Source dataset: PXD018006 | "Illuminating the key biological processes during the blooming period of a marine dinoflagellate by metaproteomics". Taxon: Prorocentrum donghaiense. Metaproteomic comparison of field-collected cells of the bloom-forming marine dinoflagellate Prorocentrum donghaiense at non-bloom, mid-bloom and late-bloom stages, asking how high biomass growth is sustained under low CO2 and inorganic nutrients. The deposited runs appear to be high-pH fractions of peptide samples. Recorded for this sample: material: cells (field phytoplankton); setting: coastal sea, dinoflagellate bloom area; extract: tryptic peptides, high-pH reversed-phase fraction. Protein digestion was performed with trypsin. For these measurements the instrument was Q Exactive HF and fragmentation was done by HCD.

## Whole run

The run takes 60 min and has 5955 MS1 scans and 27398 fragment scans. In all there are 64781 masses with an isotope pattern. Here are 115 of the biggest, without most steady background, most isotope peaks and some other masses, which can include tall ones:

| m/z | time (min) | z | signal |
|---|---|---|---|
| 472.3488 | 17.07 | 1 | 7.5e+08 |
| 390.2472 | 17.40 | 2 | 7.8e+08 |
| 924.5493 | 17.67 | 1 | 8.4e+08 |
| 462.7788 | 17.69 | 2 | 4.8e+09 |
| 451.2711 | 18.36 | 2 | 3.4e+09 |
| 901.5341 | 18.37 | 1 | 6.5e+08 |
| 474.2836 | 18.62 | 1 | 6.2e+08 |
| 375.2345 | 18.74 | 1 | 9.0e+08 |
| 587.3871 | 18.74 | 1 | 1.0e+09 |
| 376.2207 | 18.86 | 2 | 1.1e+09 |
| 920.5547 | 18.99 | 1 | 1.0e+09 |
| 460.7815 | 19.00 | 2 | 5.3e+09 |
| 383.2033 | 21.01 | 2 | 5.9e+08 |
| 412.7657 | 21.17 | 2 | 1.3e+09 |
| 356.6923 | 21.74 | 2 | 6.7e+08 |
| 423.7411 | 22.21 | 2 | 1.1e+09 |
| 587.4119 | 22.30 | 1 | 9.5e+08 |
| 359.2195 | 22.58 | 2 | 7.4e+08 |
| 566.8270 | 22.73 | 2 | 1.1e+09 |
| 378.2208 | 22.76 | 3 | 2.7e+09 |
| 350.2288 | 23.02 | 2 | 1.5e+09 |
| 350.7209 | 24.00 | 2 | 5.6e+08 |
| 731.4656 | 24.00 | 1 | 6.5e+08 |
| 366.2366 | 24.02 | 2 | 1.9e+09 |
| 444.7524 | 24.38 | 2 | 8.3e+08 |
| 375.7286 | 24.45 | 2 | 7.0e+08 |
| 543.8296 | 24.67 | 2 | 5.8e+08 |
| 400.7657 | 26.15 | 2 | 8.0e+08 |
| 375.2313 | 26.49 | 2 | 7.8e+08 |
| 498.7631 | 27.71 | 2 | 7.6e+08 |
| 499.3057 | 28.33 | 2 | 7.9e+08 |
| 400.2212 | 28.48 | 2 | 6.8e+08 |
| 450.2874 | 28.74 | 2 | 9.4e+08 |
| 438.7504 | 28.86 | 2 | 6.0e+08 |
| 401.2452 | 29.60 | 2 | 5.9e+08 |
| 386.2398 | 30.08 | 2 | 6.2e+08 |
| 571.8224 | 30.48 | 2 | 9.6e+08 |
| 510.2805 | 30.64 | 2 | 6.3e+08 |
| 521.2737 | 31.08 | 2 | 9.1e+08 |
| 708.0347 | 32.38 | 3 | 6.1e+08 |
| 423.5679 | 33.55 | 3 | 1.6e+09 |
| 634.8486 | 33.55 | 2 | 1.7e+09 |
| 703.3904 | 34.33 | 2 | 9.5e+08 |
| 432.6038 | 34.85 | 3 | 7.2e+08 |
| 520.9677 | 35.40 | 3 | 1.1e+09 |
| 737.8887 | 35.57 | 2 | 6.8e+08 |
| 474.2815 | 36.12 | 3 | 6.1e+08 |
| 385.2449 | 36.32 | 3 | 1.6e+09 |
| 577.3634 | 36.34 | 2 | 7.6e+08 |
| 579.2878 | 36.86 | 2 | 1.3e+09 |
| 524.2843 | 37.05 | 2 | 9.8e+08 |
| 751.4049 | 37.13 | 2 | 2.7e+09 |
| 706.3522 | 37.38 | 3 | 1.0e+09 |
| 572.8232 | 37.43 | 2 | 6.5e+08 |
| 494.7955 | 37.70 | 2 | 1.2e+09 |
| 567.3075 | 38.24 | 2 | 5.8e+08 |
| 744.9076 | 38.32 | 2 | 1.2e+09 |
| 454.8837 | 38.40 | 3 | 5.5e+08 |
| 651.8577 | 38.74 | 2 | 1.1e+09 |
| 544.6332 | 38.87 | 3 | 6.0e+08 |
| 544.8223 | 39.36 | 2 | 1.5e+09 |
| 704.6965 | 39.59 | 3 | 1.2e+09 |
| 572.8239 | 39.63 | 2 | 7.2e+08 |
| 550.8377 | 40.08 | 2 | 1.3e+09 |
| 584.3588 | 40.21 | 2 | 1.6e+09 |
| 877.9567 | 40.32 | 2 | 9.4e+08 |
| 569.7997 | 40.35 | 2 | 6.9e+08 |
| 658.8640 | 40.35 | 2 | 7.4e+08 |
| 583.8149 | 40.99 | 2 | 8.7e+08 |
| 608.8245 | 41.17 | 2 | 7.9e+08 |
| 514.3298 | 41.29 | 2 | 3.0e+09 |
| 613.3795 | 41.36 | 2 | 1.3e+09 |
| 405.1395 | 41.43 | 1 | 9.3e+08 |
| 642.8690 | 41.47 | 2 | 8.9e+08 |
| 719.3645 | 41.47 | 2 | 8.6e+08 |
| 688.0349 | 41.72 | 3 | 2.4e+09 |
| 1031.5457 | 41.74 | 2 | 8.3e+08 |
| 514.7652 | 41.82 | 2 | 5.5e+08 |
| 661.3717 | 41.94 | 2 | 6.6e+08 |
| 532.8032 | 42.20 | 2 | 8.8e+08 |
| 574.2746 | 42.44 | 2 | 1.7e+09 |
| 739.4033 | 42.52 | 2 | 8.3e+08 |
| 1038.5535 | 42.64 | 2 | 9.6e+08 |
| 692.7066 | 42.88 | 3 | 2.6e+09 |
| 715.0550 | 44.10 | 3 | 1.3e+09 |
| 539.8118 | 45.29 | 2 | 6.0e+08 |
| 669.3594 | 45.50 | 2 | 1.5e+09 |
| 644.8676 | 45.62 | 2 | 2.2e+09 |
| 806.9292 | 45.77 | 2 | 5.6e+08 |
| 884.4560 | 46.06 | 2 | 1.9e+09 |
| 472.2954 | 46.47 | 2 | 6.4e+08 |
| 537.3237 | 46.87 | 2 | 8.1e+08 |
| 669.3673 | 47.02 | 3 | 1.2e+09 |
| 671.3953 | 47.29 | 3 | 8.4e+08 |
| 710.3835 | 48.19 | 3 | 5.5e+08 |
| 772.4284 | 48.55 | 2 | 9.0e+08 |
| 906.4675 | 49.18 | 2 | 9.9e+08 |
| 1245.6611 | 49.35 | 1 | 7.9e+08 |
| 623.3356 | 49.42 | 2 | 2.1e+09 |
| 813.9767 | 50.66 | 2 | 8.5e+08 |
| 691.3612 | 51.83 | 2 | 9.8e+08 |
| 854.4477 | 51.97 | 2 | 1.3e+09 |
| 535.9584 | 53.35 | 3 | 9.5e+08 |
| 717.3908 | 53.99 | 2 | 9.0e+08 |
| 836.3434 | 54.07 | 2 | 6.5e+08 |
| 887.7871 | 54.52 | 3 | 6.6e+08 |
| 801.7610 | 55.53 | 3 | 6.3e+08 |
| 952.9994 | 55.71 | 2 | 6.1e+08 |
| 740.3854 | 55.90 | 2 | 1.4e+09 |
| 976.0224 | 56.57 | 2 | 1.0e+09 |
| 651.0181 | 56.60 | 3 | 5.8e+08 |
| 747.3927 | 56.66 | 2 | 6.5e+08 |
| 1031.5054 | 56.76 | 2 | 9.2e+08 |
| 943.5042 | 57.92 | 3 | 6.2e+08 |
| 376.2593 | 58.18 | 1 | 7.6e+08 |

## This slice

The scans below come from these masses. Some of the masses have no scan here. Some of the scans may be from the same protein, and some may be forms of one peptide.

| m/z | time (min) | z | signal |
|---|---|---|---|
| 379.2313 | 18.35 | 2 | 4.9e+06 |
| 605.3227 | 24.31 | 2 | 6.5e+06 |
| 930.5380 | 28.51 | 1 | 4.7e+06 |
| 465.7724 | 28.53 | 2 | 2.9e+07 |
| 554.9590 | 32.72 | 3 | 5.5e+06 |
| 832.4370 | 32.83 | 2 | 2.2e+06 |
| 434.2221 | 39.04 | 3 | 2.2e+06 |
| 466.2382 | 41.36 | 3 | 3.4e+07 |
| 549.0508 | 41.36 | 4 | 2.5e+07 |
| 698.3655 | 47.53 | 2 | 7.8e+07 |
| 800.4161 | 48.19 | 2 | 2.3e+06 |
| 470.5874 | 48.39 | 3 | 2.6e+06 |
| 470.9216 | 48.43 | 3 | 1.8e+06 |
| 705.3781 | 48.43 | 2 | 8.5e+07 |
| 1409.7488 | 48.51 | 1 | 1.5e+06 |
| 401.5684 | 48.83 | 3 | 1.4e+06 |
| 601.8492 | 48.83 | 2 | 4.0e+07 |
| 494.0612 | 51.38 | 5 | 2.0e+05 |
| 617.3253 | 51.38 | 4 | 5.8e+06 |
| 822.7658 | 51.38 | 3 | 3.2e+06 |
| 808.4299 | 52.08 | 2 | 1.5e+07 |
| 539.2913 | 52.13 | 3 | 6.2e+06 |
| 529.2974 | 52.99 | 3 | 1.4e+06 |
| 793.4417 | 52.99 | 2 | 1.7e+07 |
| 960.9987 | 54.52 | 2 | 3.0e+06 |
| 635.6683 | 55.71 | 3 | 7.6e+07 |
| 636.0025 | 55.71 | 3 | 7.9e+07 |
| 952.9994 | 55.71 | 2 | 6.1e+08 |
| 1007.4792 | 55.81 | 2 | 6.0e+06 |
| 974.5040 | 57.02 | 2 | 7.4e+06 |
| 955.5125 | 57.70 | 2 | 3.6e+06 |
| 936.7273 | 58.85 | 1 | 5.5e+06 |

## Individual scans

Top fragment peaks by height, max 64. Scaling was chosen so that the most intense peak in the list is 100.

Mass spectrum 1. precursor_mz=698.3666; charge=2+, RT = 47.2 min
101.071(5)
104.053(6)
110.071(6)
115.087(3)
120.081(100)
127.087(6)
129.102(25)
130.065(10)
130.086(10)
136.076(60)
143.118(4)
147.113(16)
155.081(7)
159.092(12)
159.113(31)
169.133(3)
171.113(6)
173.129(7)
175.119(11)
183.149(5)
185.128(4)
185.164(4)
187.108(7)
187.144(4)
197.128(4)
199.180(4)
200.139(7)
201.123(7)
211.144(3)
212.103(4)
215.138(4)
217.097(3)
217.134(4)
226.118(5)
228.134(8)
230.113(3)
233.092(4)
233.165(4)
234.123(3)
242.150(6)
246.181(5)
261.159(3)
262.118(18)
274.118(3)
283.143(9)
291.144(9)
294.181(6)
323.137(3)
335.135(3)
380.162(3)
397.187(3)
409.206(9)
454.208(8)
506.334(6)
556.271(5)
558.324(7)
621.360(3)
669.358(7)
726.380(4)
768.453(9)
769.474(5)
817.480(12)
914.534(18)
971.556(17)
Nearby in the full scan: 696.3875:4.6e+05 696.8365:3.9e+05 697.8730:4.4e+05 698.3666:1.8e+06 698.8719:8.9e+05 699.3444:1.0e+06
Ions assigned: imm. F at 120.081 | internal GP-CO at 127.087 | y1-H2O at 129.102 | y1-NH3 at 130.086 | imm. Y at 136.076 | y1 at 147.113 | internal GP at 155.081 | internal PV-CO at 169.133 | internal PV at 197.128 | internal FI-CO at 233.165 | a3 at 234.123 | y2 at 246.181 | internal FI at 261.159 | b3 at 262.118 | internal PPV at 294.181 | internal PPVD at 409.206 | y4 at 506.334 | y5 at 621.360 | internal PPVDFI at 669.358 | y7 at 817.480 | y8 at 914.534 | y9 at 971.556
Candidate sequences: {"GGFYGPPVDFIVK": 0.99}
Protein: a variant or close relative of Uncharacterized protein (PCOR1329_LOCUS42491, A0ABN9TUJ9, Prorocentrum cordatum)

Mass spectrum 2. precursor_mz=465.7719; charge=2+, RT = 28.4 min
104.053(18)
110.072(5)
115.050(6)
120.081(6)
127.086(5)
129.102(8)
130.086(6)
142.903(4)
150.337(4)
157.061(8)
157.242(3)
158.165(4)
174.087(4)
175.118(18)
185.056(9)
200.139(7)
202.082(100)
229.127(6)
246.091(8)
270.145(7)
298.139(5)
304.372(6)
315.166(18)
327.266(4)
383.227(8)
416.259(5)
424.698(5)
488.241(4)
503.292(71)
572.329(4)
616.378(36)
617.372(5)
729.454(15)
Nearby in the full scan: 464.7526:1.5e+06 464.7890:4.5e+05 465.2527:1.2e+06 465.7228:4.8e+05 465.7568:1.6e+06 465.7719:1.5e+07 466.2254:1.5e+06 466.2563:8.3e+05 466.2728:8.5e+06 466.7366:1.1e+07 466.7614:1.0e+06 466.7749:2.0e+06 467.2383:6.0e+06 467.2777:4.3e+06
Ions assigned: a2 at 174.087 | y1 at 175.118 | b2-NH3 at 185.056 | b2 at 202.082 | y2-NH3 at 229.127 | b3-NH3 at 298.139 | b3 at 315.166 | y4 at 416.259 | y5 at 503.292 | y6 at 616.378 | y7 at 729.454
Candidate sequences: {"SNLISAVAR": 0.90}
Protein: Aminoacyl-transfer RNA synthetases class-II family profile domain-containing protein (PCOR1329_LOCUS22849, A0ABN9RX05, Prorocentrum cordatum)

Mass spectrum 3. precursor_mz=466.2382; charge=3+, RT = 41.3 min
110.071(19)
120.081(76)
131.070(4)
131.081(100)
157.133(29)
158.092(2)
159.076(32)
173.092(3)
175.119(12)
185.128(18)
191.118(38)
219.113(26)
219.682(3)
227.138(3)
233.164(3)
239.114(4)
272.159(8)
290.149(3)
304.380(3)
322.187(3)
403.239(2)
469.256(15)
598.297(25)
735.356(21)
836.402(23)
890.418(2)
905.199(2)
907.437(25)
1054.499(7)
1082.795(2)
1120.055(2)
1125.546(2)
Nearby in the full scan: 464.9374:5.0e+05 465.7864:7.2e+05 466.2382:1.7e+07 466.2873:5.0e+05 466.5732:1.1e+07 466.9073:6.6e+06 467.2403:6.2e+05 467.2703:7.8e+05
Ions assigned: imm. H at 110.071 | imm. F at 120.081 | a2 at 131.081 | internal AL-CO at 157.133 | y1-NH3 at 158.092 | b2 at 159.076 | internal AT at 173.092 | y1 at 175.119 | internal AL at 185.128 | internal AF-CO at 191.118 | internal AF at 219.113 | internal TH at 239.114 | b3 at 272.159 | internal AFA at 290.149 | y2 at 322.187 | y3 at 469.256 | y4 at 598.297 | y5 at 735.356 | y6 at 836.402 | y7-NH3 at 890.418 | y7 at 907.437 | y8 at 1054.499 | y9 at 1125.546
Candidate sequences: {"SALAFATHEFFR": 0.99}
Protein: Aminoacyl-transfer RNA synthetases class-II family profile domain-containing protein (PCOR1329_LOCUS22849, A0ABN9RX05, Prorocentrum cordatum)

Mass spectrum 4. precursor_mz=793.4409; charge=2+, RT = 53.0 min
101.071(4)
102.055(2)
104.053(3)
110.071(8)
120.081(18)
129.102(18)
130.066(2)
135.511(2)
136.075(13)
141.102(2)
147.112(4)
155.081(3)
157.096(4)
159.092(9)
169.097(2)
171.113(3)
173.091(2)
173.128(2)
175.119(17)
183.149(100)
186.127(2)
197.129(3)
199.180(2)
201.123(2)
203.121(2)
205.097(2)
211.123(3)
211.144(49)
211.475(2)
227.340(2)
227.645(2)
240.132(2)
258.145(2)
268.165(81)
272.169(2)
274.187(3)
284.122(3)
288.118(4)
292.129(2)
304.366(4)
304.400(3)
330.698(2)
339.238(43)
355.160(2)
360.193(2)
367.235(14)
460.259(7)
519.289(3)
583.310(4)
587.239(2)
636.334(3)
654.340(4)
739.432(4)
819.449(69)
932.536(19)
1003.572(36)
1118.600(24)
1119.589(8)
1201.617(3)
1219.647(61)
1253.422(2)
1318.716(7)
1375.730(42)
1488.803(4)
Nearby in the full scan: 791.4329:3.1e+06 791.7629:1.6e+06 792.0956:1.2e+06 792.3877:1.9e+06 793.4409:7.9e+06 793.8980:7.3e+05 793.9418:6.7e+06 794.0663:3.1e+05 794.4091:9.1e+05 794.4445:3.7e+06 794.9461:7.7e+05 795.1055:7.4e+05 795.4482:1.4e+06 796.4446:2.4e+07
Ions assigned: internal GV-CO at 129.102 | imm. Y at 136.075 | internal GV at 157.096 | imm. W at 159.092 | internal LG at 171.113 | internal VT-CO at 173.128 | y1 at 175.119 | a2 at 183.149 | internal PV at 197.129 | internal VT at 201.123 | b2 at 211.144 | internal GVT-H2O at 240.132 | internal GVT at 258.145 | b3 at 268.165 | y2 at 274.187 | internal TDA at 288.118 | a4 at 339.238 | internal PVY at 360.193 | b4 at 367.235 | b6 at 583.310 | b7-H2O at 636.334 | b7 at 654.340 | y6 at 819.449 | y7 at 932.536 | y8 at 1003.572 | y9 at 1118.600 | y10 at 1219.647 | y11 at 1318.716 | y12 at 1375.730 | y13 at 1488.803
Candidate sequences: {"PLGVTDALPVYWVR": 0.99}
Protein: Uncharacterized protein (PCOR1329_LOCUS42491, A0ABN9TUJ9, Prorocentrum cordatum)

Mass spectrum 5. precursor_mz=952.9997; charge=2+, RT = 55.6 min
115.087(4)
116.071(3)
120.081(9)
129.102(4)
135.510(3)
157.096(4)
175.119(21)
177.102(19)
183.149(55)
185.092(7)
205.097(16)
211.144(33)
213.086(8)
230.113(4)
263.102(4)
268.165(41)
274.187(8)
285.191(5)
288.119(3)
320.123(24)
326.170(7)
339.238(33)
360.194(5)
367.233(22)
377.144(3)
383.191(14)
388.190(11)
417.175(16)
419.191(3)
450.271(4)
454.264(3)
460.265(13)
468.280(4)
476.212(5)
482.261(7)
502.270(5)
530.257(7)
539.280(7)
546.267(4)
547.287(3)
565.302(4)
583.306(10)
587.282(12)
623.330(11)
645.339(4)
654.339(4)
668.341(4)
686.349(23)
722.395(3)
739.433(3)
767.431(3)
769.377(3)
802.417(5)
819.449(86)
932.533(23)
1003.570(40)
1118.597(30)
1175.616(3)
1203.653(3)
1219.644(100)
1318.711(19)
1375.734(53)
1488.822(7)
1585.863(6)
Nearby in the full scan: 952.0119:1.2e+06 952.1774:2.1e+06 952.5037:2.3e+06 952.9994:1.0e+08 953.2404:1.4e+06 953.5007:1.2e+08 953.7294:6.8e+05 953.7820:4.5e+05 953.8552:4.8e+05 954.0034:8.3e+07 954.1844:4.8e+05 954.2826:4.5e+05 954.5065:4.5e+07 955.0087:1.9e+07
Relative to scan 4, the neutral mass is about 319.12 Da heavier. The peaks in common include that scan's y6, y7, y8, y9, y10, y11, y12 and y13. Moved by the same mass: scan 4's b2 to 530.257 (b5 here), b3 to 587.282 (b6 here), b4 to 686.349 (b7 here).
Ions assigned: imm. F at 120.081 | internal GV-CO at 129.102 | internal GV at 157.096 | y1 at 175.119 | a2 at 177.102 | internal PL-CO at 183.149 | internal DP-CO at 185.092 | b2 at 205.097 | internal PL at 211.144 | internal DP at 213.086 | internal FD at 263.102 | internal PLG at 268.165 | y2 at 274.187 | internal TDA at 288.119 | b3 at 320.123 | internal DPL at 326.170 | internal PLGV at 367.233 | internal DPLG at 383.191 | b4 at 417.175 | y3 at 460.265 | internal PLGVT at 468.280 | b5 at 530.257 | internal PVYW at 546.267 | internal PLGVTD at 583.306 | b6 at 587.282 | y4 at 623.330 | internal PVYWV at 645.339 | b7-H2O at 668.341 | b7 at 686.349 | y5 at 722.395 | y6-NH3 at 802.417 | y6 at 819.449 | y7 at 932.533 | y8 at 1003.570 | y9 at 1118.597 | y10 at 1219.644 | y11 at 1318.711 | y12 at 1375.734 | y13 at 1488.822 | y14 at 1585.863
Candidate sequences: {"GFDPLGVTDALPVYWVR": 0.99}
Protein: Uncharacterized protein (PCOR1329_LOCUS42491, A0ABN9TUJ9, Prorocentrum cordatum)

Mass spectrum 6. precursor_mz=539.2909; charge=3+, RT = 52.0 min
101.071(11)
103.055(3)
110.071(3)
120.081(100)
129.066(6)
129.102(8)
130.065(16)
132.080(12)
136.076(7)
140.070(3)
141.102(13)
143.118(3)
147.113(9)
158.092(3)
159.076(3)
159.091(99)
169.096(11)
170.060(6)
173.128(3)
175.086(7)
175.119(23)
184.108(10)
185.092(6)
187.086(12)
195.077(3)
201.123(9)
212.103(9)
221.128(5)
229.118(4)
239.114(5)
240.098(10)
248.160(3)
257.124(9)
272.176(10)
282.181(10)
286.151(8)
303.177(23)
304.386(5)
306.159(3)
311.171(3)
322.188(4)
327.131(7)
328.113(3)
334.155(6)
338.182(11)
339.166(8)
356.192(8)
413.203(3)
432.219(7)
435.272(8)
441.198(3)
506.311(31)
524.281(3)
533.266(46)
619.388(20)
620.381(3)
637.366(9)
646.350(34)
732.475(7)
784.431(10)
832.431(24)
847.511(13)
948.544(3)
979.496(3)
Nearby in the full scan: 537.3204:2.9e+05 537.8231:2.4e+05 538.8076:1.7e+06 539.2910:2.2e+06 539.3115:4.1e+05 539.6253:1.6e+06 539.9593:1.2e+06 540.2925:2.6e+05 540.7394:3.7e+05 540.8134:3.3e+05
Ions assigned: a1 at 101.071 | imm. F at 120.081 | internal PA-CO at 141.102 | y1-NH3 at 158.092 | imm. W at 159.091 | internal PA at 169.096 | internal LS-CO at 173.128 | y1 at 175.119 | internal LS at 201.123 | b2-H2O at 239.114 | b2-NH3 at 240.098 | b2 at 257.124 | internal PAI at 282.181 | y2-NH3 at 286.151 | y2 at 303.177 | internal FW-CO at 306.159 | internal FW at 334.155 | b3-H2O at 338.182 | b3-NH3 at 339.166 | b3 at 356.192 | b5 at 524.281 | y4 at 533.266 | b6 at 637.366 | y5 at 646.350 | b7 at 784.431 | y6 at 832.431 | y7 at 979.496
Candidate sequences: {"QQVPAIFWLSE[Methyl]QR": 0.50}
Protein: EF-hand domain-containing protein (PCOR1329_LOCUS35103, A0ABN9T379, Prorocentrum cordatum), if the peptide is right

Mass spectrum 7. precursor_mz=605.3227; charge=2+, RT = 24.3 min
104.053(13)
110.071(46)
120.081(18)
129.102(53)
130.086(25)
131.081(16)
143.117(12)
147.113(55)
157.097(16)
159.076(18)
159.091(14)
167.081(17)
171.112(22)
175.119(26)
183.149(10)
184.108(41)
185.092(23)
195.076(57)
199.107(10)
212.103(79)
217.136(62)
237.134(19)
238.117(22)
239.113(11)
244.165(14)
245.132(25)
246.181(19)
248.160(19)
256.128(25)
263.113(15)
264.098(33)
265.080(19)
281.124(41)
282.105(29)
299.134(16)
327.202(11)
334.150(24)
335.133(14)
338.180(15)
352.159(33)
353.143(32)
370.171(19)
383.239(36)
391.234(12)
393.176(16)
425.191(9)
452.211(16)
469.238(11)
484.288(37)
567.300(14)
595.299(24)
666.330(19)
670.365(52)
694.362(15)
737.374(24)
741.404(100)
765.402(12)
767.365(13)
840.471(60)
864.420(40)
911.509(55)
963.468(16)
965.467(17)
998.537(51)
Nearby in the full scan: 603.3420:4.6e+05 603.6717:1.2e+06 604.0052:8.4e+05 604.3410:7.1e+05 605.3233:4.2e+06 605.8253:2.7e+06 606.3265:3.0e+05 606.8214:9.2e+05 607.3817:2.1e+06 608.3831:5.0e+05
Ions assigned: imm. H at 110.071 | y1-H2O at 129.102 | y1-NH3 at 130.086 | internal SA-CO at 131.081 | internal AV-CO at 143.117 | y1 at 147.113 | internal PS-CO at 157.097 | internal SA at 159.076 | imm. W at 159.091 | internal PS-H2O at 167.081 | internal AV at 171.112 | a2 at 184.108 | internal PS at 185.092 | b2-NH3 at 195.076 | b2 at 212.103 | internal HV at 237.134 | internal PSA-H2O at 238.117 | internal TH at 239.113 | y2 at 246.181 | internal PSA at 256.128 | b3-H2O at 281.124 | b3-NH3 at 282.105 | b3 at 299.134 | internal THV at 338.180 | b4-H2O at 352.159 | b4-NH3 at 353.143 | b4 at 370.171 | y3 at 383.239 | internal WTH at 425.191 | b5-NH3 at 452.211 | b5 at 469.238 | y4 at 484.288 | y5 at 670.365 | y6 at 741.404 | y7 at 840.471 | y8 at 911.509 | y9 at 998.537
Candidate sequences: {"NPSAVAWTHVK": 0.99}
Protein: Uncharacterized protein (PCOR1329_LOCUS67378, A0ABN9WHF3, Prorocentrum cordatum)

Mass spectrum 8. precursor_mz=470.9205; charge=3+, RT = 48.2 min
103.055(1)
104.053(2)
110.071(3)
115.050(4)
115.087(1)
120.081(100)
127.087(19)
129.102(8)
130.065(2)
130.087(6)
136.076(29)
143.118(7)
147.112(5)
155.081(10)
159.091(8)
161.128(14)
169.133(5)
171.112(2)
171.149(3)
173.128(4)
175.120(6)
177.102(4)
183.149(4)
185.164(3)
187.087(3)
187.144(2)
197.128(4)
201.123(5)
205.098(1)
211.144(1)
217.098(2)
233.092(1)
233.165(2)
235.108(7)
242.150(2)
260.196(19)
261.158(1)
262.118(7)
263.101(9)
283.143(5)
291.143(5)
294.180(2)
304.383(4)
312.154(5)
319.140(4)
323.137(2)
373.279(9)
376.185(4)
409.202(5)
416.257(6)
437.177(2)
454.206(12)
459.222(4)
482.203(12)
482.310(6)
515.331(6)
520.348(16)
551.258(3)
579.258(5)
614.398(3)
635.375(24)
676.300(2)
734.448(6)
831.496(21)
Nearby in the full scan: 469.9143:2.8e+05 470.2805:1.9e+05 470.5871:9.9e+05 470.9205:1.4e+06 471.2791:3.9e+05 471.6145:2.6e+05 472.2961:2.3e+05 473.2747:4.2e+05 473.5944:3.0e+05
Ions assigned: b2 at 115.050 | imm. F at 120.081 | internal GP-CO at 127.087 | y1-H2O at 129.102 | y1-NH3 at 130.087 | imm. Y at 136.076 | y1 at 147.112 | internal GP at 155.081 | internal PV-CO at 169.133 | internal GF-CO at 177.102 | y3 2+ at 187.144 | internal PV at 197.128 | internal GF at 205.098 | internal FI-CO at 233.165 | internal DF-CO at 235.108 | y2 at 260.196 | internal FI at 261.158 | b3 at 262.118 | internal DF at 263.101 | internal PPV at 294.180 | internal PVD at 312.154 | y3 at 373.279 | internal DFI at 376.185 | y7 2+ at 416.257 | a5 at 454.206 | internal PVDF at 459.222 | b5 at 482.203 | y4 at 520.348 | a6 at 551.258 | b6 at 579.258 | y5 at 635.375 | y6 at 734.448 | y7 at 831.496
Candidate sequences: {"GGFYGPPVDFIIK via the M+1 peak": 0.99}
Protein: Uncharacterized protein (PCOR1329_LOCUS42491, A0ABN9TUJ9, Prorocentrum cordatum)

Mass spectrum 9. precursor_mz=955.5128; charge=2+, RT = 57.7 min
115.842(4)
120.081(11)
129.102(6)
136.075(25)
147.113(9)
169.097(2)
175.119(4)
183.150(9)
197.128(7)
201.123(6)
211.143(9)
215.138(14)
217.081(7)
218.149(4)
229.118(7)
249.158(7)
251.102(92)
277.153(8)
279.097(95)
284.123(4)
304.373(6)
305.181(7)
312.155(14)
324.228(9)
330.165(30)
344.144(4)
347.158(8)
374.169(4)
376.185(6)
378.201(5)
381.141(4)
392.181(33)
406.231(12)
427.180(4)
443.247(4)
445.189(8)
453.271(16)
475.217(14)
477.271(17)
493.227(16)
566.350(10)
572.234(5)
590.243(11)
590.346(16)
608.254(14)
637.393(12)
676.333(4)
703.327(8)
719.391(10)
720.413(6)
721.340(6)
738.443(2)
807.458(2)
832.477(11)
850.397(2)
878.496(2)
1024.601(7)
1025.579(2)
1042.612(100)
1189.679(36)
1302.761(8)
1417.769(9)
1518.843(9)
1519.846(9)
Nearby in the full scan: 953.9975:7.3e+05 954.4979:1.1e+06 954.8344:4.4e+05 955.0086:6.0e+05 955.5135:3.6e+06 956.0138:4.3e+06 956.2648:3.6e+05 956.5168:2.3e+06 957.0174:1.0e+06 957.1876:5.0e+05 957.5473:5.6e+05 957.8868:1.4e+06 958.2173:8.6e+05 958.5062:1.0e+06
Ions assigned: no ion series assigned
Candidate sequences: unidentified

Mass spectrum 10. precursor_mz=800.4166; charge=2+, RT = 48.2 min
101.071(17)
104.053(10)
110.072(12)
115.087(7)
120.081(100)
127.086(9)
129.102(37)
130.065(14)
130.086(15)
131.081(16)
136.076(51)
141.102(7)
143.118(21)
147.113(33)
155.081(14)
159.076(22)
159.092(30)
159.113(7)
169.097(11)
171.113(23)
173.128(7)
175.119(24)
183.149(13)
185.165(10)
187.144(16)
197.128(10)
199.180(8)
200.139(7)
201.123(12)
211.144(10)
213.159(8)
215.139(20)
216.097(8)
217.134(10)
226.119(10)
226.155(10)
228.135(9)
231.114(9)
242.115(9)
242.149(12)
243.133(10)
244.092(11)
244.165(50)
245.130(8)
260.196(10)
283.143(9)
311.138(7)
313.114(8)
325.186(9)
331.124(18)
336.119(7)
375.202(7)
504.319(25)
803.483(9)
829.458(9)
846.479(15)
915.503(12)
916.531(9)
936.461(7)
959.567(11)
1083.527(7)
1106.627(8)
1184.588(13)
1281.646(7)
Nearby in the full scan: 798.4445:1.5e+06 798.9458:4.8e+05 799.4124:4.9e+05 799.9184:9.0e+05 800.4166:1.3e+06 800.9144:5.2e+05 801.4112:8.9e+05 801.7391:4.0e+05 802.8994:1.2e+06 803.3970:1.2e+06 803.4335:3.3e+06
Ions assigned: imm. F at 120.081 | y1-H2O at 129.102 | y1-NH3 at 130.086 | a2 at 131.081 | imm. Y at 136.076 | internal LG-CO at 143.118 | y1 at 147.113 | b2 at 159.076 | internal LG at 171.113 | internal LP-CO at 183.149 | internal LP at 211.144 | b3 at 216.097 | y2-H2O at 226.155 | internal AGD at 244.092 | y2 at 244.165 | internal YF-CO at 283.143 | internal YF at 311.138 | b4-H2O at 313.114 | b4 at 331.124 | internal GDY at 336.119 | internal NFL at 375.202 | y4 at 504.319 | y7-NH3 at 829.458 | y7 at 846.479 | y8 at 959.567 | y9 at 1106.627
Candidate sequences: {"SAGDYFLGK[Carbamyl]NFLPK": 0.90}
Protein: Uncharacterized protein (PCOR1329_LOCUS42491, A0ABN9TUJ9, Prorocentrum cordatum)

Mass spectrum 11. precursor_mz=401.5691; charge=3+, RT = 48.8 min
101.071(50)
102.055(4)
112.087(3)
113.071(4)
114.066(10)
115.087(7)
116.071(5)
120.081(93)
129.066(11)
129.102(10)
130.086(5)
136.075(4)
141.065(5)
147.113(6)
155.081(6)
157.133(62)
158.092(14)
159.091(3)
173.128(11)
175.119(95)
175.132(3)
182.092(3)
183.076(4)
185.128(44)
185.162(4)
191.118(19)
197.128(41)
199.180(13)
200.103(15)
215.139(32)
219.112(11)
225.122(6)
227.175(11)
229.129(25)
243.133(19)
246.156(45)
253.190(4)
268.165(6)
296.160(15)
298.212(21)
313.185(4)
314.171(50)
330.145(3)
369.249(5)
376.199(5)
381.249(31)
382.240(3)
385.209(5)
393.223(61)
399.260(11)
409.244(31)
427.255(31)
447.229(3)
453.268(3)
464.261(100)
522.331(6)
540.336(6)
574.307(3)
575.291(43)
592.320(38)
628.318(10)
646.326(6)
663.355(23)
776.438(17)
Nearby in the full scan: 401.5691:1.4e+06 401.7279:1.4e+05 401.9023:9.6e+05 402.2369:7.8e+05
Ions assigned: imm. Q at 101.071 | a1 at 102.055 | imm. R-NH3 at 112.087 | imm. F at 120.081 | internal LA-CO at 157.133 | y1-NH3 at 158.092 | y1 at 175.119 | internal LA at 185.128 | internal AF-CO at 191.118 | internal IL-CO at 199.180 | internal AQ at 200.103 | a2 at 215.139 | internal AF at 219.112 | b2-H2O at 225.122 | internal IL at 227.175 | y2-NH3 at 229.129 | b2 at 243.133 | y2 at 246.156 | b3-H2O at 296.160 | internal LAI at 298.212 | internal LAQ at 313.185 | b3 at 314.171 | internal AILA at 369.249 | y3-NH3 at 376.199 | y3 at 393.223 | a4 at 399.260 | b4-H2O at 409.244 | b4 at 427.255 | y4-NH3 at 447.229 | y4 at 464.261 | b5-H2O at 522.331 | b5 at 540.336 | y5-NH3 at 575.291 | y5 at 592.320 | y6-NH3 at 646.326 | y6 at 663.355 | y7 at 776.438
Candidate sequences: {"ELAILAQAFAR": 0.99}
Protein: EF-hand domain-containing protein (PCOR1329_LOCUS35103, A0ABN9T379, Prorocentrum cordatum)

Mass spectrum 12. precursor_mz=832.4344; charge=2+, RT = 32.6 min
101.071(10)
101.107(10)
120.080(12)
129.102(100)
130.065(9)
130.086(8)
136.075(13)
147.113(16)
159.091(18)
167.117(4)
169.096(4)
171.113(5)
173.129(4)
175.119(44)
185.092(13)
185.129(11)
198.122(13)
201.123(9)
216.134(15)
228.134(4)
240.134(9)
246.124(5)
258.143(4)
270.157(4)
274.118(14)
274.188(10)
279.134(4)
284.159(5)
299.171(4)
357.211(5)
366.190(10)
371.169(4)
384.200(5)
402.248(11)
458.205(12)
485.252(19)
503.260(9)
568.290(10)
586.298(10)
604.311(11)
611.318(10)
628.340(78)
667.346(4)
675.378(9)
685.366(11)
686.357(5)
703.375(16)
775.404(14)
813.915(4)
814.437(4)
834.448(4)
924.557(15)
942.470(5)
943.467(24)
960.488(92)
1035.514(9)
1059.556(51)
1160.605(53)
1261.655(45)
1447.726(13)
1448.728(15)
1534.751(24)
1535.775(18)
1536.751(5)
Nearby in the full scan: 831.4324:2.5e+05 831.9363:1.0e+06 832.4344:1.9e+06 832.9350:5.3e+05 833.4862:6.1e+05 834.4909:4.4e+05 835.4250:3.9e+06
Ions assigned: imm. Q at 101.071 | a1 at 101.107 | imm. F at 120.080 | imm. W at 159.091 | internal TV-CO at 173.129 | y1 at 175.119 | b2-H2O at 198.122 | internal TV at 201.123 | b2 at 216.134 | internal VQ at 228.134 | internal SW-CO at 246.124 | internal SW at 274.118 | y2 at 274.188 | b3-H2O at 384.200 | y3 at 402.248 | b4-H2O at 485.252 | b4 at 503.260 | b5-H2O at 586.298 | b5 at 604.311 | y5-NH3 at 611.318 | y5 at 628.340 | a6 at 675.378 | b6-H2O at 685.366 | b6-NH3 at 686.357 | b6 at 703.375 | y6 at 775.404 | y8-H2O at 942.470 | y8-NH3 at 943.467 | y8 at 960.488 | b9 at 1035.514 | y9 at 1059.556 | y10 at 1160.605 | y11 at 1261.655 | y12 at 1447.726 | y12 iso1 at 1448.728 | y13 at 1534.751
Candidate sequences: {"KSWTTVQGFPEQVR via the M+1 peak": 0.99}
Protein: SUI1 domain-containing protein (PCOR1329_LOCUS45220, A0ABN9U670, Prorocentrum cordatum)

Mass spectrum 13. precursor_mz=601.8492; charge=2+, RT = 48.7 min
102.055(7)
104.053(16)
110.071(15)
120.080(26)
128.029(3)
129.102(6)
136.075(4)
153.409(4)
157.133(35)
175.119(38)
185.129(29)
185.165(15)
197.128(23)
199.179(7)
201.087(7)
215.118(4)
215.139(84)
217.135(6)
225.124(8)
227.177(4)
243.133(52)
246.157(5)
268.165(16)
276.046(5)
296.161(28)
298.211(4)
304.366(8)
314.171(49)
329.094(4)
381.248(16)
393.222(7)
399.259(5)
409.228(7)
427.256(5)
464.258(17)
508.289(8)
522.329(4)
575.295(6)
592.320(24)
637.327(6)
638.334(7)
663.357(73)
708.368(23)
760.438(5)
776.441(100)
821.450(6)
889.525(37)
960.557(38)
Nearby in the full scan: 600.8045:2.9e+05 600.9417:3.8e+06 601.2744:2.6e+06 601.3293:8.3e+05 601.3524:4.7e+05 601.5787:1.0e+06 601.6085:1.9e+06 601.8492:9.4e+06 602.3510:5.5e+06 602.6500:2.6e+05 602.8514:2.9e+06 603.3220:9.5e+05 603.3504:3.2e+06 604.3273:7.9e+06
Same neutral mass as scan 11, at another charge and at about the same time. Recurring here: that scan's b4, y1, y2, y3, y4, y5, y6 and y7.
Ions assigned: a1 at 102.055 | imm. F at 120.080 | internal LA-CO at 157.133 | y1 at 175.119 | internal LA at 185.129 | internal IL-CO at 199.179 | a2 at 215.139 | b2-H2O at 225.124 | internal IL at 227.177 | b2 at 243.133 | y2 at 246.157 | b3-H2O at 296.161 | internal LAI at 298.211 | b3 at 314.171 | y3 at 393.222 | a4 at 399.259 | b4 at 427.256 | y4 at 464.258 | b5-H2O at 522.329 | y5-NH3 at 575.295 | y5 at 592.320 | y6 at 663.357 | y7 at 776.441 | y8 at 889.525 | y9 at 960.557
Candidate sequences: {"ELAILAQAFAR": 0.99}
Protein: EF-hand domain-containing protein (PCOR1329_LOCUS35103, A0ABN9T379, Prorocentrum cordatum)

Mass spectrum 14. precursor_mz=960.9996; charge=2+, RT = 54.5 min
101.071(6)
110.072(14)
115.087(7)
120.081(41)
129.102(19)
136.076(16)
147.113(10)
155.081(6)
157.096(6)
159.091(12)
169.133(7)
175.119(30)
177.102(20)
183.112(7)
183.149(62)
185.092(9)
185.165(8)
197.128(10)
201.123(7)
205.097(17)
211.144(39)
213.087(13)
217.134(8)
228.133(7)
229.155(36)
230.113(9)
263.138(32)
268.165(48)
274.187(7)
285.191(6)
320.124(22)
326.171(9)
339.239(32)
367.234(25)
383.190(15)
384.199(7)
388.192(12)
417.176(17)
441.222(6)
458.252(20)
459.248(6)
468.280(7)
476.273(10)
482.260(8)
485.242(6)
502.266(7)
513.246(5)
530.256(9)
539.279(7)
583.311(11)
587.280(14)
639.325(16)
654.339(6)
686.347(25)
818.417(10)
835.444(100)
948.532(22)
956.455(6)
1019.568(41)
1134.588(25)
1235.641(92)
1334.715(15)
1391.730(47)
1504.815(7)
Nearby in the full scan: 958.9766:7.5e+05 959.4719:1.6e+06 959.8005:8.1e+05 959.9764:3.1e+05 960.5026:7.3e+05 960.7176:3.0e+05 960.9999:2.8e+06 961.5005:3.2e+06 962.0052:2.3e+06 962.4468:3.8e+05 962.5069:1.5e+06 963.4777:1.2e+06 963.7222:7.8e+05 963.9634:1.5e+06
Relative to scan 5, this peptide measures about 16.00 Da heavier. Recurring here: scan 5's b2, b3, b4, b5, b6, b7, y1 and y2. Moved by the same mass: scan 5's y4 to 639.325, y6 to 835.444, y7 to 948.532, y8 to 1019.568, y9 to 1134.588.
Ions assigned: imm. F at 120.081 | internal GV-CO at 129.102 | imm. Y at 136.076 | internal GV at 157.096 | imm. W at 159.091 | internal PV-CO at 169.133 | y1 at 175.119 | a2 at 177.102 | internal VT-H2O at 183.112 | internal PL-CO at 183.149 | internal DP-CO at 185.092 | internal PV at 197.128 | internal VT at 201.123 | b2 at 205.097 | internal PL at 211.144 | internal DP at 213.087 | internal VY at 263.138 | internal PLG at 268.165 | y2 at 274.187 | b3 at 320.124 | internal DPL at 326.171 | internal PLGV at 367.234 | internal DPLG at 383.190 | b4 at 417.176 | y3-H2O at 458.252 | internal PLGVT at 468.280 | a5 at 502.266 | b5 at 530.256 | internal PLGVTD at 583.311 | b6 at 587.280 | y4 at 639.325 | b7 at 686.347 | y6-NH3 at 818.417 | y6 at 835.444 | y7 at 948.532 | y8 at 1019.568 | y9 at 1134.588 | y10 at 1235.641 | y11 at 1334.715 | y12 at 1391.730 | y13 at 1504.815
Candidate sequences: {"GFDPLGVTDALPVYW[Oxidation]VR": 0.70}
Protein: Uncharacterized protein (PCOR1329_LOCUS42491, A0ABN9TUJ9, Prorocentrum cordatum), if the peptide is right

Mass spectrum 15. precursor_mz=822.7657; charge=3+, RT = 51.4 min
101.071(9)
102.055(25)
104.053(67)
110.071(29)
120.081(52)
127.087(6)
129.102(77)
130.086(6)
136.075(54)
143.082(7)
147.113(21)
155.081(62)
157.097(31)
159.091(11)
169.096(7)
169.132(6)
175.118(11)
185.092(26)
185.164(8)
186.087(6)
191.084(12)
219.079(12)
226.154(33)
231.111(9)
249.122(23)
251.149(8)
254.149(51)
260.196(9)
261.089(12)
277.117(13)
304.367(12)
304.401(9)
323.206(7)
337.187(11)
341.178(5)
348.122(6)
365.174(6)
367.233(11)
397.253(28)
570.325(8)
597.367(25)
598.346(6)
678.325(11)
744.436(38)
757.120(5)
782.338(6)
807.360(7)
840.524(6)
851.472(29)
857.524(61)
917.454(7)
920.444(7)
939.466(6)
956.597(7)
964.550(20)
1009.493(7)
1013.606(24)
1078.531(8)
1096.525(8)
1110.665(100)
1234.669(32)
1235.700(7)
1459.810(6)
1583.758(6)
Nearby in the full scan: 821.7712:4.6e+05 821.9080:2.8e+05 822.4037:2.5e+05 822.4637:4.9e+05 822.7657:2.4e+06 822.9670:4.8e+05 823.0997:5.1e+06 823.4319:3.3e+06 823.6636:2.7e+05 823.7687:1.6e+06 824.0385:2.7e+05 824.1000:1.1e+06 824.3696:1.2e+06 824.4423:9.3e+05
Ions assigned: imm. Q at 101.071 | a1 at 102.055 | imm. M at 104.053 | imm. H at 110.071 | imm. F at 120.081 | internal PG-CO at 127.087 | y1-H2O at 129.102 | y1-NH3 at 130.086 | imm. Y at 136.075 | y1 at 147.113 | internal PG at 155.081 | internal GV at 157.097 | internal SM-CO at 191.084 | internal SM at 219.079 | a2 at 249.122 | internal LH at 251.149 | internal PGV at 254.149 | y2 at 260.196 | internal ME at 261.089 | b2 at 277.117 | internal SME at 348.122 | internal PGVL at 367.233 | y3 at 397.253 | y5 at 597.367 | b5-H2O at 678.325 | y6 at 744.436 | b6-H2O at 807.360 | y7 at 857.524 | b7-H2O at 920.444 | y8 at 956.597 | b8 at 1009.493 | y9 at 1013.606 | b9-H2O at 1078.531 | b9 at 1096.525 | y10 at 1110.665
Candidate sequences: {"EFYKQEIASMEPGVLFSLHLK": 0.99}
Protein: EF-hand domain-containing protein (PCOR1329_LOCUS35103, A0ABN9T379, Prorocentrum cordatum)

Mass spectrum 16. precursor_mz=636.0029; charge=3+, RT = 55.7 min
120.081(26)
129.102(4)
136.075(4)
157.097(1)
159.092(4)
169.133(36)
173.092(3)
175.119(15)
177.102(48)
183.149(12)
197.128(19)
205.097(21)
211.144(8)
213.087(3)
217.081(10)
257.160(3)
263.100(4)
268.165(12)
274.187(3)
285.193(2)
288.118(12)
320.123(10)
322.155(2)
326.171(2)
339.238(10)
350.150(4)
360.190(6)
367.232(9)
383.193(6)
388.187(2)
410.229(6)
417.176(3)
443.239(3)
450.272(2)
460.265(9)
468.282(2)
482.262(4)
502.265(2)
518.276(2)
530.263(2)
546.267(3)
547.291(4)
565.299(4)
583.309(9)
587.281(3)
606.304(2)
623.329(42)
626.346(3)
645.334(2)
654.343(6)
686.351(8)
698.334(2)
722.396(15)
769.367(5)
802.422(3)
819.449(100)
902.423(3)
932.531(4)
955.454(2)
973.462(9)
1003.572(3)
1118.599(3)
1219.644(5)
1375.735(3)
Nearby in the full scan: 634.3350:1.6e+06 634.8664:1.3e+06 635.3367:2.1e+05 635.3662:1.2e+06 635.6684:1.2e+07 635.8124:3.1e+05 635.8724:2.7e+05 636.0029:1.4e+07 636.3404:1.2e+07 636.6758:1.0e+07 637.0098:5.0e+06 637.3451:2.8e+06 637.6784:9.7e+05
Ions assigned: imm. F at 120.081 | internal GV-CO at 129.102 | imm. Y at 136.075 | internal GV at 157.097 | imm. W at 159.092 | internal PV-CO at 169.133 | y1 at 175.119 | a2 at 177.102 | internal PL-CO at 183.149 | internal PV at 197.128 | b2 at 205.097 | internal PL at 211.144 | internal DP at 213.087 | internal TD at 217.081 | y2-NH3 at 257.160 | internal FD at 263.100 | internal PLG at 268.165 | y2 at 274.187 | internal TDA at 288.118 | b3 at 320.123 | internal YW-CO at 322.155 | internal DPL at 326.171 | internal YW at 350.150 | internal PVY at 360.190 | internal PLGV at 367.232 | internal DPLG at 383.193 | y6 2+ at 410.229 | b4 at 417.176 | y3-NH3 at 443.239 | y3 at 460.265 | internal PLGVT at 468.282 | a5 at 502.265 | b5 at 530.263 | internal PVYW at 546.267 | internal PLGVTD at 583.309 | b6 at 587.281 | y4-NH3 at 606.304 | y4 at 623.329 | internal PVYWV at 645.334 | b7 at 686.351 | y5 at 722.396 | y6-NH3 at 802.422 | y6 at 819.449 | b9 at 902.423 | y7 at 932.531 | b10-H2O at 955.454 | b10 at 973.462 | y8 at 1003.572 | y9 at 1118.599 | y10 at 1219.644 | y12 at 1375.735
Candidate sequences: {"GFDPLGVTDALPVYWVR via the M+1 peak": 0.99}
Protein: Uncharacterized protein (PCOR1329_LOCUS42491, A0ABN9TUJ9, Prorocentrum cordatum)

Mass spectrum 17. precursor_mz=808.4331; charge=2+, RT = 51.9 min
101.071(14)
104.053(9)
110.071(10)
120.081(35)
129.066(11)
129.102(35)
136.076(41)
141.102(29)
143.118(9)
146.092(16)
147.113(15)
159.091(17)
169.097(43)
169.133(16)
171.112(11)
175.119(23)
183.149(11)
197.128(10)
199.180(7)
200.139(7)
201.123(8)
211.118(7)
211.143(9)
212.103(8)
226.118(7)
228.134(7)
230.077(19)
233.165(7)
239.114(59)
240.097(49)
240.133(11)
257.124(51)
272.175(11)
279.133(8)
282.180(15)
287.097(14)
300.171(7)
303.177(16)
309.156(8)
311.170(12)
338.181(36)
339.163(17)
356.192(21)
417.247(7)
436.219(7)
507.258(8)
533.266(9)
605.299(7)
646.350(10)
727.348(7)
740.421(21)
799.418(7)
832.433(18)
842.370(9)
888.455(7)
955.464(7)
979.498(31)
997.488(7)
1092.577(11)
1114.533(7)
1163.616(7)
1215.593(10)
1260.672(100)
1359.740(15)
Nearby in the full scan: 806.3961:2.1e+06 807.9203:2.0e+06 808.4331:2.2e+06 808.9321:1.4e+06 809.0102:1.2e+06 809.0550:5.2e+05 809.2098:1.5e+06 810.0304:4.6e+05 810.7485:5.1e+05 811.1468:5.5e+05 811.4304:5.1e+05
Ions assigned: a1 at 101.071 | imm. F at 120.081 | internal PA-CO at 141.102 | imm. W at 159.091 | internal PA at 169.097 | internal VP-CO at 169.133 | y1 at 175.119 | internal VP at 197.128 | internal QV-CO at 200.139 | internal LS at 201.123 | internal QV at 228.134 | b2-H2O at 239.114 | b2-NH3 at 240.097 | b2 at 257.124 | internal WL-CO at 272.175 | internal PAI at 282.180 | internal WL at 300.171 | y2 at 303.177 | b3-H2O at 338.181 | b3-NH3 at 339.163 | b3 at 356.192 | b4-NH3 at 436.219 | b5-NH3 at 507.258 | y4 at 533.266 | y5 at 646.350 | y6 at 832.433 | y7 at 979.498 | y8 at 1092.577 | y9 at 1163.616 | y10 at 1260.672 | y11 at 1359.740
Candidate sequences: {"QQVPAIFWLSE[Methyl]QR": 0.85}
Protein: EF-hand domain-containing protein (PCOR1329_LOCUS35103, A0ABN9T379, Prorocentrum cordatum)

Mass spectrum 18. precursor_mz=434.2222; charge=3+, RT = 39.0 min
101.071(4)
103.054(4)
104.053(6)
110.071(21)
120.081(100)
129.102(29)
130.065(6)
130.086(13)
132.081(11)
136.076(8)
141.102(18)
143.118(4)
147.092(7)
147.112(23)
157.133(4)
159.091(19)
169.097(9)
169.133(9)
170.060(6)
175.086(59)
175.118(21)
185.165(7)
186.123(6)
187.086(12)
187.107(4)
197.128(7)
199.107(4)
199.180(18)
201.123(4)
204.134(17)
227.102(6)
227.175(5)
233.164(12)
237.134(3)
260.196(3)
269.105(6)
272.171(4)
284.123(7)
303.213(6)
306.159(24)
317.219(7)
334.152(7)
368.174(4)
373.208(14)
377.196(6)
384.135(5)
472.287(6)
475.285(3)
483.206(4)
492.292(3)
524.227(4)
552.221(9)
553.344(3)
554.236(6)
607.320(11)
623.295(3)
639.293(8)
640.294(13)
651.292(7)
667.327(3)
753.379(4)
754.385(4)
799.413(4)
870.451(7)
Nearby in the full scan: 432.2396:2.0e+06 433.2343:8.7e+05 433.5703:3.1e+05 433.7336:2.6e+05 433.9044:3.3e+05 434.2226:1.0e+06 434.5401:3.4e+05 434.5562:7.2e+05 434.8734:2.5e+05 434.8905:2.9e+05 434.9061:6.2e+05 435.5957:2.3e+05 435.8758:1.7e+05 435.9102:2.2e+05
Ions assigned: imm. M at 104.053 | imm. H at 110.071 | imm. F at 120.081 | y1-H2O at 129.102 | y1-NH3 at 130.086 | y1 at 147.112 | imm. W at 159.091 | y2-H2O at 186.123 | y2-NH3 at 187.107 | y2 at 204.134 | internal PAD at 284.123 | a2 at 306.159 | y3 at 317.219 | b2 at 334.152 | internal MHV at 368.174 | internal DMH at 384.135 | internal PADMH at 552.221 | y5 at 553.344 | internal PADMHV at 651.292 | y7 at 799.413 | y8 at 870.451
Candidate sequences: {"FWPADMHVIGK": 0.99}
Protein: methionine--tRNA ligase (PCOR1329_LOCUS40355, A0ABN9TLV6, Prorocentrum cordatum)

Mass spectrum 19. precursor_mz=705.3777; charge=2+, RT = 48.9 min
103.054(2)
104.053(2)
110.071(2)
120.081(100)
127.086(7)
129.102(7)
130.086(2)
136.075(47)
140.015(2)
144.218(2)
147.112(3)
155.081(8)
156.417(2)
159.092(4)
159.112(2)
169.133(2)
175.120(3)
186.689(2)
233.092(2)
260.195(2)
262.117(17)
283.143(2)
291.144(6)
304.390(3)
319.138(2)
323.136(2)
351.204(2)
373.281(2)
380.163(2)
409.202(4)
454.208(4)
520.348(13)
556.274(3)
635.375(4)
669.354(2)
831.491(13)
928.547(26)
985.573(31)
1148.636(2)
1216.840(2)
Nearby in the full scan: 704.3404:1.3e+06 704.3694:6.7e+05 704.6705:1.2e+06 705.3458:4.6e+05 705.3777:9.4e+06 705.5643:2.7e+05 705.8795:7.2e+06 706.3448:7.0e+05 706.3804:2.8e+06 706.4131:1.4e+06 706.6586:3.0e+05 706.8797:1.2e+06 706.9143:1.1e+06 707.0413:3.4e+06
Ions assigned: imm. F at 120.081 | internal GP-CO at 127.086 | y1-H2O at 129.102 | y1-NH3 at 130.086 | imm. Y at 136.075 | y1 at 147.112 | internal GP at 155.081 | y2 at 260.195 | b3 at 262.117 | internal GPPV at 351.204 | y3 at 373.281 | y4 at 520.348 | internal PPVDF at 556.274 | y5 at 635.375 | internal PPVDFI at 669.354 | y7 at 831.491 | y8 at 928.547 | y9 at 985.573 | y10 at 1148.636
Candidate sequences: {"GGFYGPPVDFIIK": 0.99}
Protein: Uncharacterized protein (PCOR1329_LOCUS42491, A0ABN9TUJ9, Prorocentrum cordatum)

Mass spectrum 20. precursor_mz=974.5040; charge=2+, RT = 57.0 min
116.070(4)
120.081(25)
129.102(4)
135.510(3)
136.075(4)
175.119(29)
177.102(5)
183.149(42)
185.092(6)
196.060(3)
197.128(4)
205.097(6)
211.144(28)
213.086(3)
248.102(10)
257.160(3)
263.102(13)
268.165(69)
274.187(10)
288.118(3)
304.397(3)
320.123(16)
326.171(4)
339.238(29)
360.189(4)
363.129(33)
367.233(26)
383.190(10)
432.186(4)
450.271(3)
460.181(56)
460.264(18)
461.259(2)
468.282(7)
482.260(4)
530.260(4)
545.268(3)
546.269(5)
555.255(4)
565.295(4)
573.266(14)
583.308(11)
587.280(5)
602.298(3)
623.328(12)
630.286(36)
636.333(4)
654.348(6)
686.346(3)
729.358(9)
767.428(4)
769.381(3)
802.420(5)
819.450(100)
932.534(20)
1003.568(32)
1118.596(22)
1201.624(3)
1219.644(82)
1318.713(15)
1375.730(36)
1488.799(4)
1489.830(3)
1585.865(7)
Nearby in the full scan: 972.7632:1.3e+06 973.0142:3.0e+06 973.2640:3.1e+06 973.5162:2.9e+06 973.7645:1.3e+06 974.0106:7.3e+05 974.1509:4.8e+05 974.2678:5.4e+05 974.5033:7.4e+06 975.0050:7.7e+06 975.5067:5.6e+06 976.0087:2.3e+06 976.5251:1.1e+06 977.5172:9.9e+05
Relative to scan 5, the neutral mass is about 43.01 Da heavier. The peaks in common include scan 5's y6, y7, y8, y9, y10, y11, y12 and y14. Shifted by that mass: that scan's b2 to 248.102, b3 to 363.129, b4 to 460.181, b5 to 573.266, b6 to 630.286.
Ions assigned: imm. F at 120.081 | imm. Y at 136.075 | y1 at 175.119 | internal PL-CO at 183.149 | internal DP-CO at 185.092 | internal PV at 197.128 | internal PL at 211.144 | internal DP at 213.086 | b2 at 248.102 | y2-NH3 at 257.160 | internal FD at 263.102 | internal PLG at 268.165 | y2 at 274.187 | internal TDA at 288.118 | internal DPL at 326.171 | internal PVY at 360.189 | b3 at 363.129 | internal PLGV at 367.233 | internal DPLG at 383.190 | a4 at 432.186 | b4 at 460.181 | y3 at 460.264 | internal PLGVT at 468.282 | a5 at 545.268 | internal PVYW at 546.269 | b5-H2O at 555.255 | b5 at 573.266 | internal PLGVTD at 583.308 | y4 at 623.328 | b6 at 630.286 | b7 at 729.358 | y6-NH3 at 802.420 | y6 at 819.450 | y7 at 932.534 | y8 at 1003.568 | y9 at 1118.596 | y10-H2O at 1201.624 | y10 at 1219.644 | y11 at 1318.713 | y12 at 1375.730 | y14 at 1585.865
Candidate sequences: {"[Carbamyl]-GFDPLGVTDALPVYWVR": 0.90}
Protein: Uncharacterized protein (PCOR1329_LOCUS42491, A0ABN9TUJ9, Prorocentrum cordatum)

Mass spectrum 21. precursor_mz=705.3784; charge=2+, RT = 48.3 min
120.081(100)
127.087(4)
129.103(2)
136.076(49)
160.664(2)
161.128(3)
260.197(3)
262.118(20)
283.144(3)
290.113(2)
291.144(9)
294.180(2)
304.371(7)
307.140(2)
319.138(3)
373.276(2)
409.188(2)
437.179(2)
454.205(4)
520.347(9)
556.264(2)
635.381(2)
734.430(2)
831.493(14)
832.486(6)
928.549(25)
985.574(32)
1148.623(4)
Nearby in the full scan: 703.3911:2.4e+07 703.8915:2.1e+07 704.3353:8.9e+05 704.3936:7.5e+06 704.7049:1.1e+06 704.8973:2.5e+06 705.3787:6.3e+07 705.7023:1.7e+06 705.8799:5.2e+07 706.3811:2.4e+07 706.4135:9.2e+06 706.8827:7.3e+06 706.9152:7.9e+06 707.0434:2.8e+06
The same precursor as scan 19. Recurring here: that scan's y2, y3, y4, y5, y7, y8, y9 and y10.
Ions assigned: imm. F at 120.081 | y1-H2O at 129.103 | imm. Y at 136.076 | y2 at 260.197 | b3 at 262.118 | internal PPV at 294.180 | y3 at 373.276 | y4 at 520.347 | y5 at 635.381 | y7 at 831.493 | y8 at 928.549 | y9 at 985.574 | y10 at 1148.623
Candidate sequences: {"GGFYGPPVDFIIK": 0.99}
Protein: Uncharacterized protein (PCOR1329_LOCUS42491, A0ABN9TUJ9, Prorocentrum cordatum)

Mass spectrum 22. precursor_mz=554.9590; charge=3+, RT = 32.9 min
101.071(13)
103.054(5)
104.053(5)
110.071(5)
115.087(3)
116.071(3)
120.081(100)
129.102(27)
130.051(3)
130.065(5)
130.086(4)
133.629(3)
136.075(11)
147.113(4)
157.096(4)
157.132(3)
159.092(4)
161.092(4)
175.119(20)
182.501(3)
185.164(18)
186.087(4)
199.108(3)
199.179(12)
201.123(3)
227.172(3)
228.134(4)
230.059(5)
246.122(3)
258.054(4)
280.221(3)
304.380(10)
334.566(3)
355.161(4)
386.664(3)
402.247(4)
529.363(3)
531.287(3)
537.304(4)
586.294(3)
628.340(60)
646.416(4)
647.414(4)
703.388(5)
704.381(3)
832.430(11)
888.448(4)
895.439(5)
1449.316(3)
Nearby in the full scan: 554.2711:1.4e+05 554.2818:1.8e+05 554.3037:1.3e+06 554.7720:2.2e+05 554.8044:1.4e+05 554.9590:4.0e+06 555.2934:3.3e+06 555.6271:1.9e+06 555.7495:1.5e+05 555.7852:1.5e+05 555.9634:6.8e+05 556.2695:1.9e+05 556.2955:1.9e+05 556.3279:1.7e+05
Ions assigned: imm. Q at 101.071 | imm. F at 120.081 | imm. W at 159.092 | y1 at 175.119 | internal QG at 186.087 | b2-NH3 at 199.108 | internal TV at 201.123 | internal VQ at 228.134 | internal PEQ at 355.161 | y3 at 402.247 | y4 at 531.287 | b5-H2O at 586.294 | y5 at 628.340 | b6 at 703.388 | y7 at 832.430 | b8 at 888.448
Candidate sequences: {"KSWTTVQGFPEQVR": 0.99}
Protein: SUI1 domain-containing protein (PCOR1329_LOCUS45220, A0ABN9U670, Prorocentrum cordatum)

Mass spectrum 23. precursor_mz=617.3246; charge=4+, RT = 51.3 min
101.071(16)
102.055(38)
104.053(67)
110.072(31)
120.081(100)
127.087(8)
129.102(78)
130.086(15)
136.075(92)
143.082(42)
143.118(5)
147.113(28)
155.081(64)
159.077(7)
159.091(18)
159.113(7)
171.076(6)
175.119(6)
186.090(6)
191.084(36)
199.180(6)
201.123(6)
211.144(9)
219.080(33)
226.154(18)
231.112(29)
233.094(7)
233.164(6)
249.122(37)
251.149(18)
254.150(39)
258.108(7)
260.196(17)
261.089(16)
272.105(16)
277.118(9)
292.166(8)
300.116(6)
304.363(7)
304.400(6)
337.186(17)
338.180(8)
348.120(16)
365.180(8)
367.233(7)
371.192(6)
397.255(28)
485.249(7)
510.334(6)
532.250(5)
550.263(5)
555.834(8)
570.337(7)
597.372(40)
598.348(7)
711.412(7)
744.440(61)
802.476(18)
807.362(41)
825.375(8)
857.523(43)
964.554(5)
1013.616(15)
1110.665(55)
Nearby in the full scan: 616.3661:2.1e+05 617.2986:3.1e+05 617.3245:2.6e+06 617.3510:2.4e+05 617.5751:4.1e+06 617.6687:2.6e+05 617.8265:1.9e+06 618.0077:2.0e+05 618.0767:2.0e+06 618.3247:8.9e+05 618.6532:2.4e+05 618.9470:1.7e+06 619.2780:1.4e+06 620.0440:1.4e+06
The same neutral mass as scan 15, in a different charge state and at about the same time. The peaks in common include scan 15's y1, y2, y3, y5, y6, y7, y9 and y10.
Ions assigned: imm. Q at 101.071 | a1 at 102.055 | imm. M at 104.053 | imm. H at 110.072 | imm. F at 120.081 | internal PG-CO at 127.087 | y1-H2O at 129.102 | y1-NH3 at 130.086 | imm. Y at 136.075 | y1 at 147.113 | internal PG at 155.081 | internal AS at 159.077 | internal SM-CO at 191.084 | internal SL at 201.123 | internal SM at 219.080 | internal ME-CO at 233.094 | a2 at 249.122 | internal LH at 251.149 | internal PGV at 254.150 | internal QE at 258.108 | y2 at 260.196 | internal ME at 261.089 | b2 at 277.118 | internal YK at 292.166 | internal SLH at 338.180 | internal SME at 348.120 | internal PGVL at 367.233 | internal QEI at 371.192 | y3 at 397.255 | internal FSLH at 485.249 | y4 at 510.334 | b4-H2O at 550.263 | y10 2+ at 555.834 | y5 at 597.372 | y6 at 744.440 | b6-H2O at 807.362 | b6 at 825.375 | y7 at 857.523 | y9 at 1013.616 | y10 at 1110.665
Candidate sequences: {"EFYKQEIASMEPGVLFSLHLK": 0.99}
Protein: EF-hand domain-containing protein (PCOR1329_LOCUS35103, A0ABN9T379, Prorocentrum cordatum)

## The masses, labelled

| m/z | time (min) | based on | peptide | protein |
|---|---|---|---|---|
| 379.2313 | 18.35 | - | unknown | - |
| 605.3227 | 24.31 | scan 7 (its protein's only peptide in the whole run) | NPSAVAWTHVK | Uncharacterized protein (A0ABN9WHF3) (rests on one peptide) |
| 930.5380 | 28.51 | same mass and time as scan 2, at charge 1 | SNLISAVAR | Aminoacyl-transfer RNA synthetases class-II family profile domain-containing protein (A0ABN9RX05) |
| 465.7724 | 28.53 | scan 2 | SNLISAVAR | Aminoacyl-transfer RNA synthetases class-II family profile domain-containing protein (A0ABN9RX05) |
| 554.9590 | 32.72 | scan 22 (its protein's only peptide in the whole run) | KSWTTVQGFPEQVR | SUI1 domain-containing protein (A0ABN9U670) (rests on one peptide) |
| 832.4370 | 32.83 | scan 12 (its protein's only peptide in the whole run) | KSWTTVQGFPEQVR via the M+1 peak | SUI1 domain-containing protein (A0ABN9U670) (rests on one peptide) |
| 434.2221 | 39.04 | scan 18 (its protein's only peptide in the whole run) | FWPADMHVIGK | methionine--tRNA ligase (A0ABN9TLV6) (rests on one peptide) |
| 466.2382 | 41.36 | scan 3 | SALAFATHEFFR | Aminoacyl-transfer RNA synthetases class-II family profile domain-containing protein (A0ABN9RX05) |
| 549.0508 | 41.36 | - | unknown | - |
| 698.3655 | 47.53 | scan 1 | GGFYGPPVDFIVK | a variant or close relative of Uncharacterized protein (A0ABN9TUJ9) |
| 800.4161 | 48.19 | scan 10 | SAGDYFLGK[Carbamyl]NFLPK | Uncharacterized protein (A0ABN9TUJ9) |
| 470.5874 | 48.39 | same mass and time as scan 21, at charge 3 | GGFYGPPVDFIIK | Uncharacterized protein (A0ABN9TUJ9) |
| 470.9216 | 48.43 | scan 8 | GGFYGPPVDFIIK via the M+1 peak | Uncharacterized protein (A0ABN9TUJ9) |
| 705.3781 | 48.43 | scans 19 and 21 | GGFYGPPVDFIIK | Uncharacterized protein (A0ABN9TUJ9) |
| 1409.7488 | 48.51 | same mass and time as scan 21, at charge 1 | GGFYGPPVDFIIK | Uncharacterized protein (A0ABN9TUJ9) |
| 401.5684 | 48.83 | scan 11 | ELAILAQAFAR | EF-hand domain-containing protein (A0ABN9T379) |
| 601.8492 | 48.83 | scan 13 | ELAILAQAFAR | EF-hand domain-containing protein (A0ABN9T379) |
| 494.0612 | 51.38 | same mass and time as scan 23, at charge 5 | EFYKQEIASMEPGVLFSLHLK | EF-hand domain-containing protein (A0ABN9T379) |
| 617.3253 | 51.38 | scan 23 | EFYKQEIASMEPGVLFSLHLK | EF-hand domain-containing protein (A0ABN9T379) |
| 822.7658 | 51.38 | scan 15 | EFYKQEIASMEPGVLFSLHLK | EF-hand domain-containing protein (A0ABN9T379) |
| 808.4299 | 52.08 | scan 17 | QQVPAIFWLSE[Methyl]QR | EF-hand domain-containing protein (A0ABN9T379) |
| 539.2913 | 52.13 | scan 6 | QQVPAIFWLSE[Methyl]QR (uncertain) | EF-hand domain-containing protein (A0ABN9T379), if the peptide is right |
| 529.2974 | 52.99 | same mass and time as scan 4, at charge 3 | PLGVTDALPVYWVR | Uncharacterized protein (A0ABN9TUJ9) |
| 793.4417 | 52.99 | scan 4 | PLGVTDALPVYWVR | Uncharacterized protein (A0ABN9TUJ9) |
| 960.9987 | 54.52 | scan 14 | GFDPLGVTDALPVYW[Oxidation]VR (uncertain) | Uncharacterized protein (A0ABN9TUJ9), if the peptide is right |
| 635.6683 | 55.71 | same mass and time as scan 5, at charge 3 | GFDPLGVTDALPVYWVR | Uncharacterized protein (A0ABN9TUJ9) |
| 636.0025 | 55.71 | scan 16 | GFDPLGVTDALPVYWVR via the M+1 peak | Uncharacterized protein (A0ABN9TUJ9) |
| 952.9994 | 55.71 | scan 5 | GFDPLGVTDALPVYWVR | Uncharacterized protein (A0ABN9TUJ9) |
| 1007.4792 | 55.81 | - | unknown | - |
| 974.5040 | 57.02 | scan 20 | [Carbamyl]-GFDPLGVTDALPVYWVR | Uncharacterized protein (A0ABN9TUJ9) |
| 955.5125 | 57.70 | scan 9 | unknown | - |
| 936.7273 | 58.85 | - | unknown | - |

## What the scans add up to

- Scans 1, 4, 5, 8, 10, 16, 19, 20 and 21: 5 peptides of Uncharacterized protein (PCOR1329_LOCUS42491, A0ABN9TUJ9, Prorocentrum cordatum) or of its close relatives. Scan 14 may belong here too.
- Scans 2 and 3: 2 peptides of Aminoacyl-transfer RNA synthetases class-II family profile domain-containing protein (PCOR1329_LOCUS22849, A0ABN9RX05, Prorocentrum cordatum). These scans cover residues 140-148 and 151-162 of its 258 residues.
- Scans 11, 13, 15, 17 and 23: 3 peptides of EF-hand domain-containing protein (PCOR1329_LOCUS35103, A0ABN9T379, Prorocentrum cordatum). These scans cover residues 56-66, 376-396 and 620-632 of its 886 residues. Scan 6 may belong here too.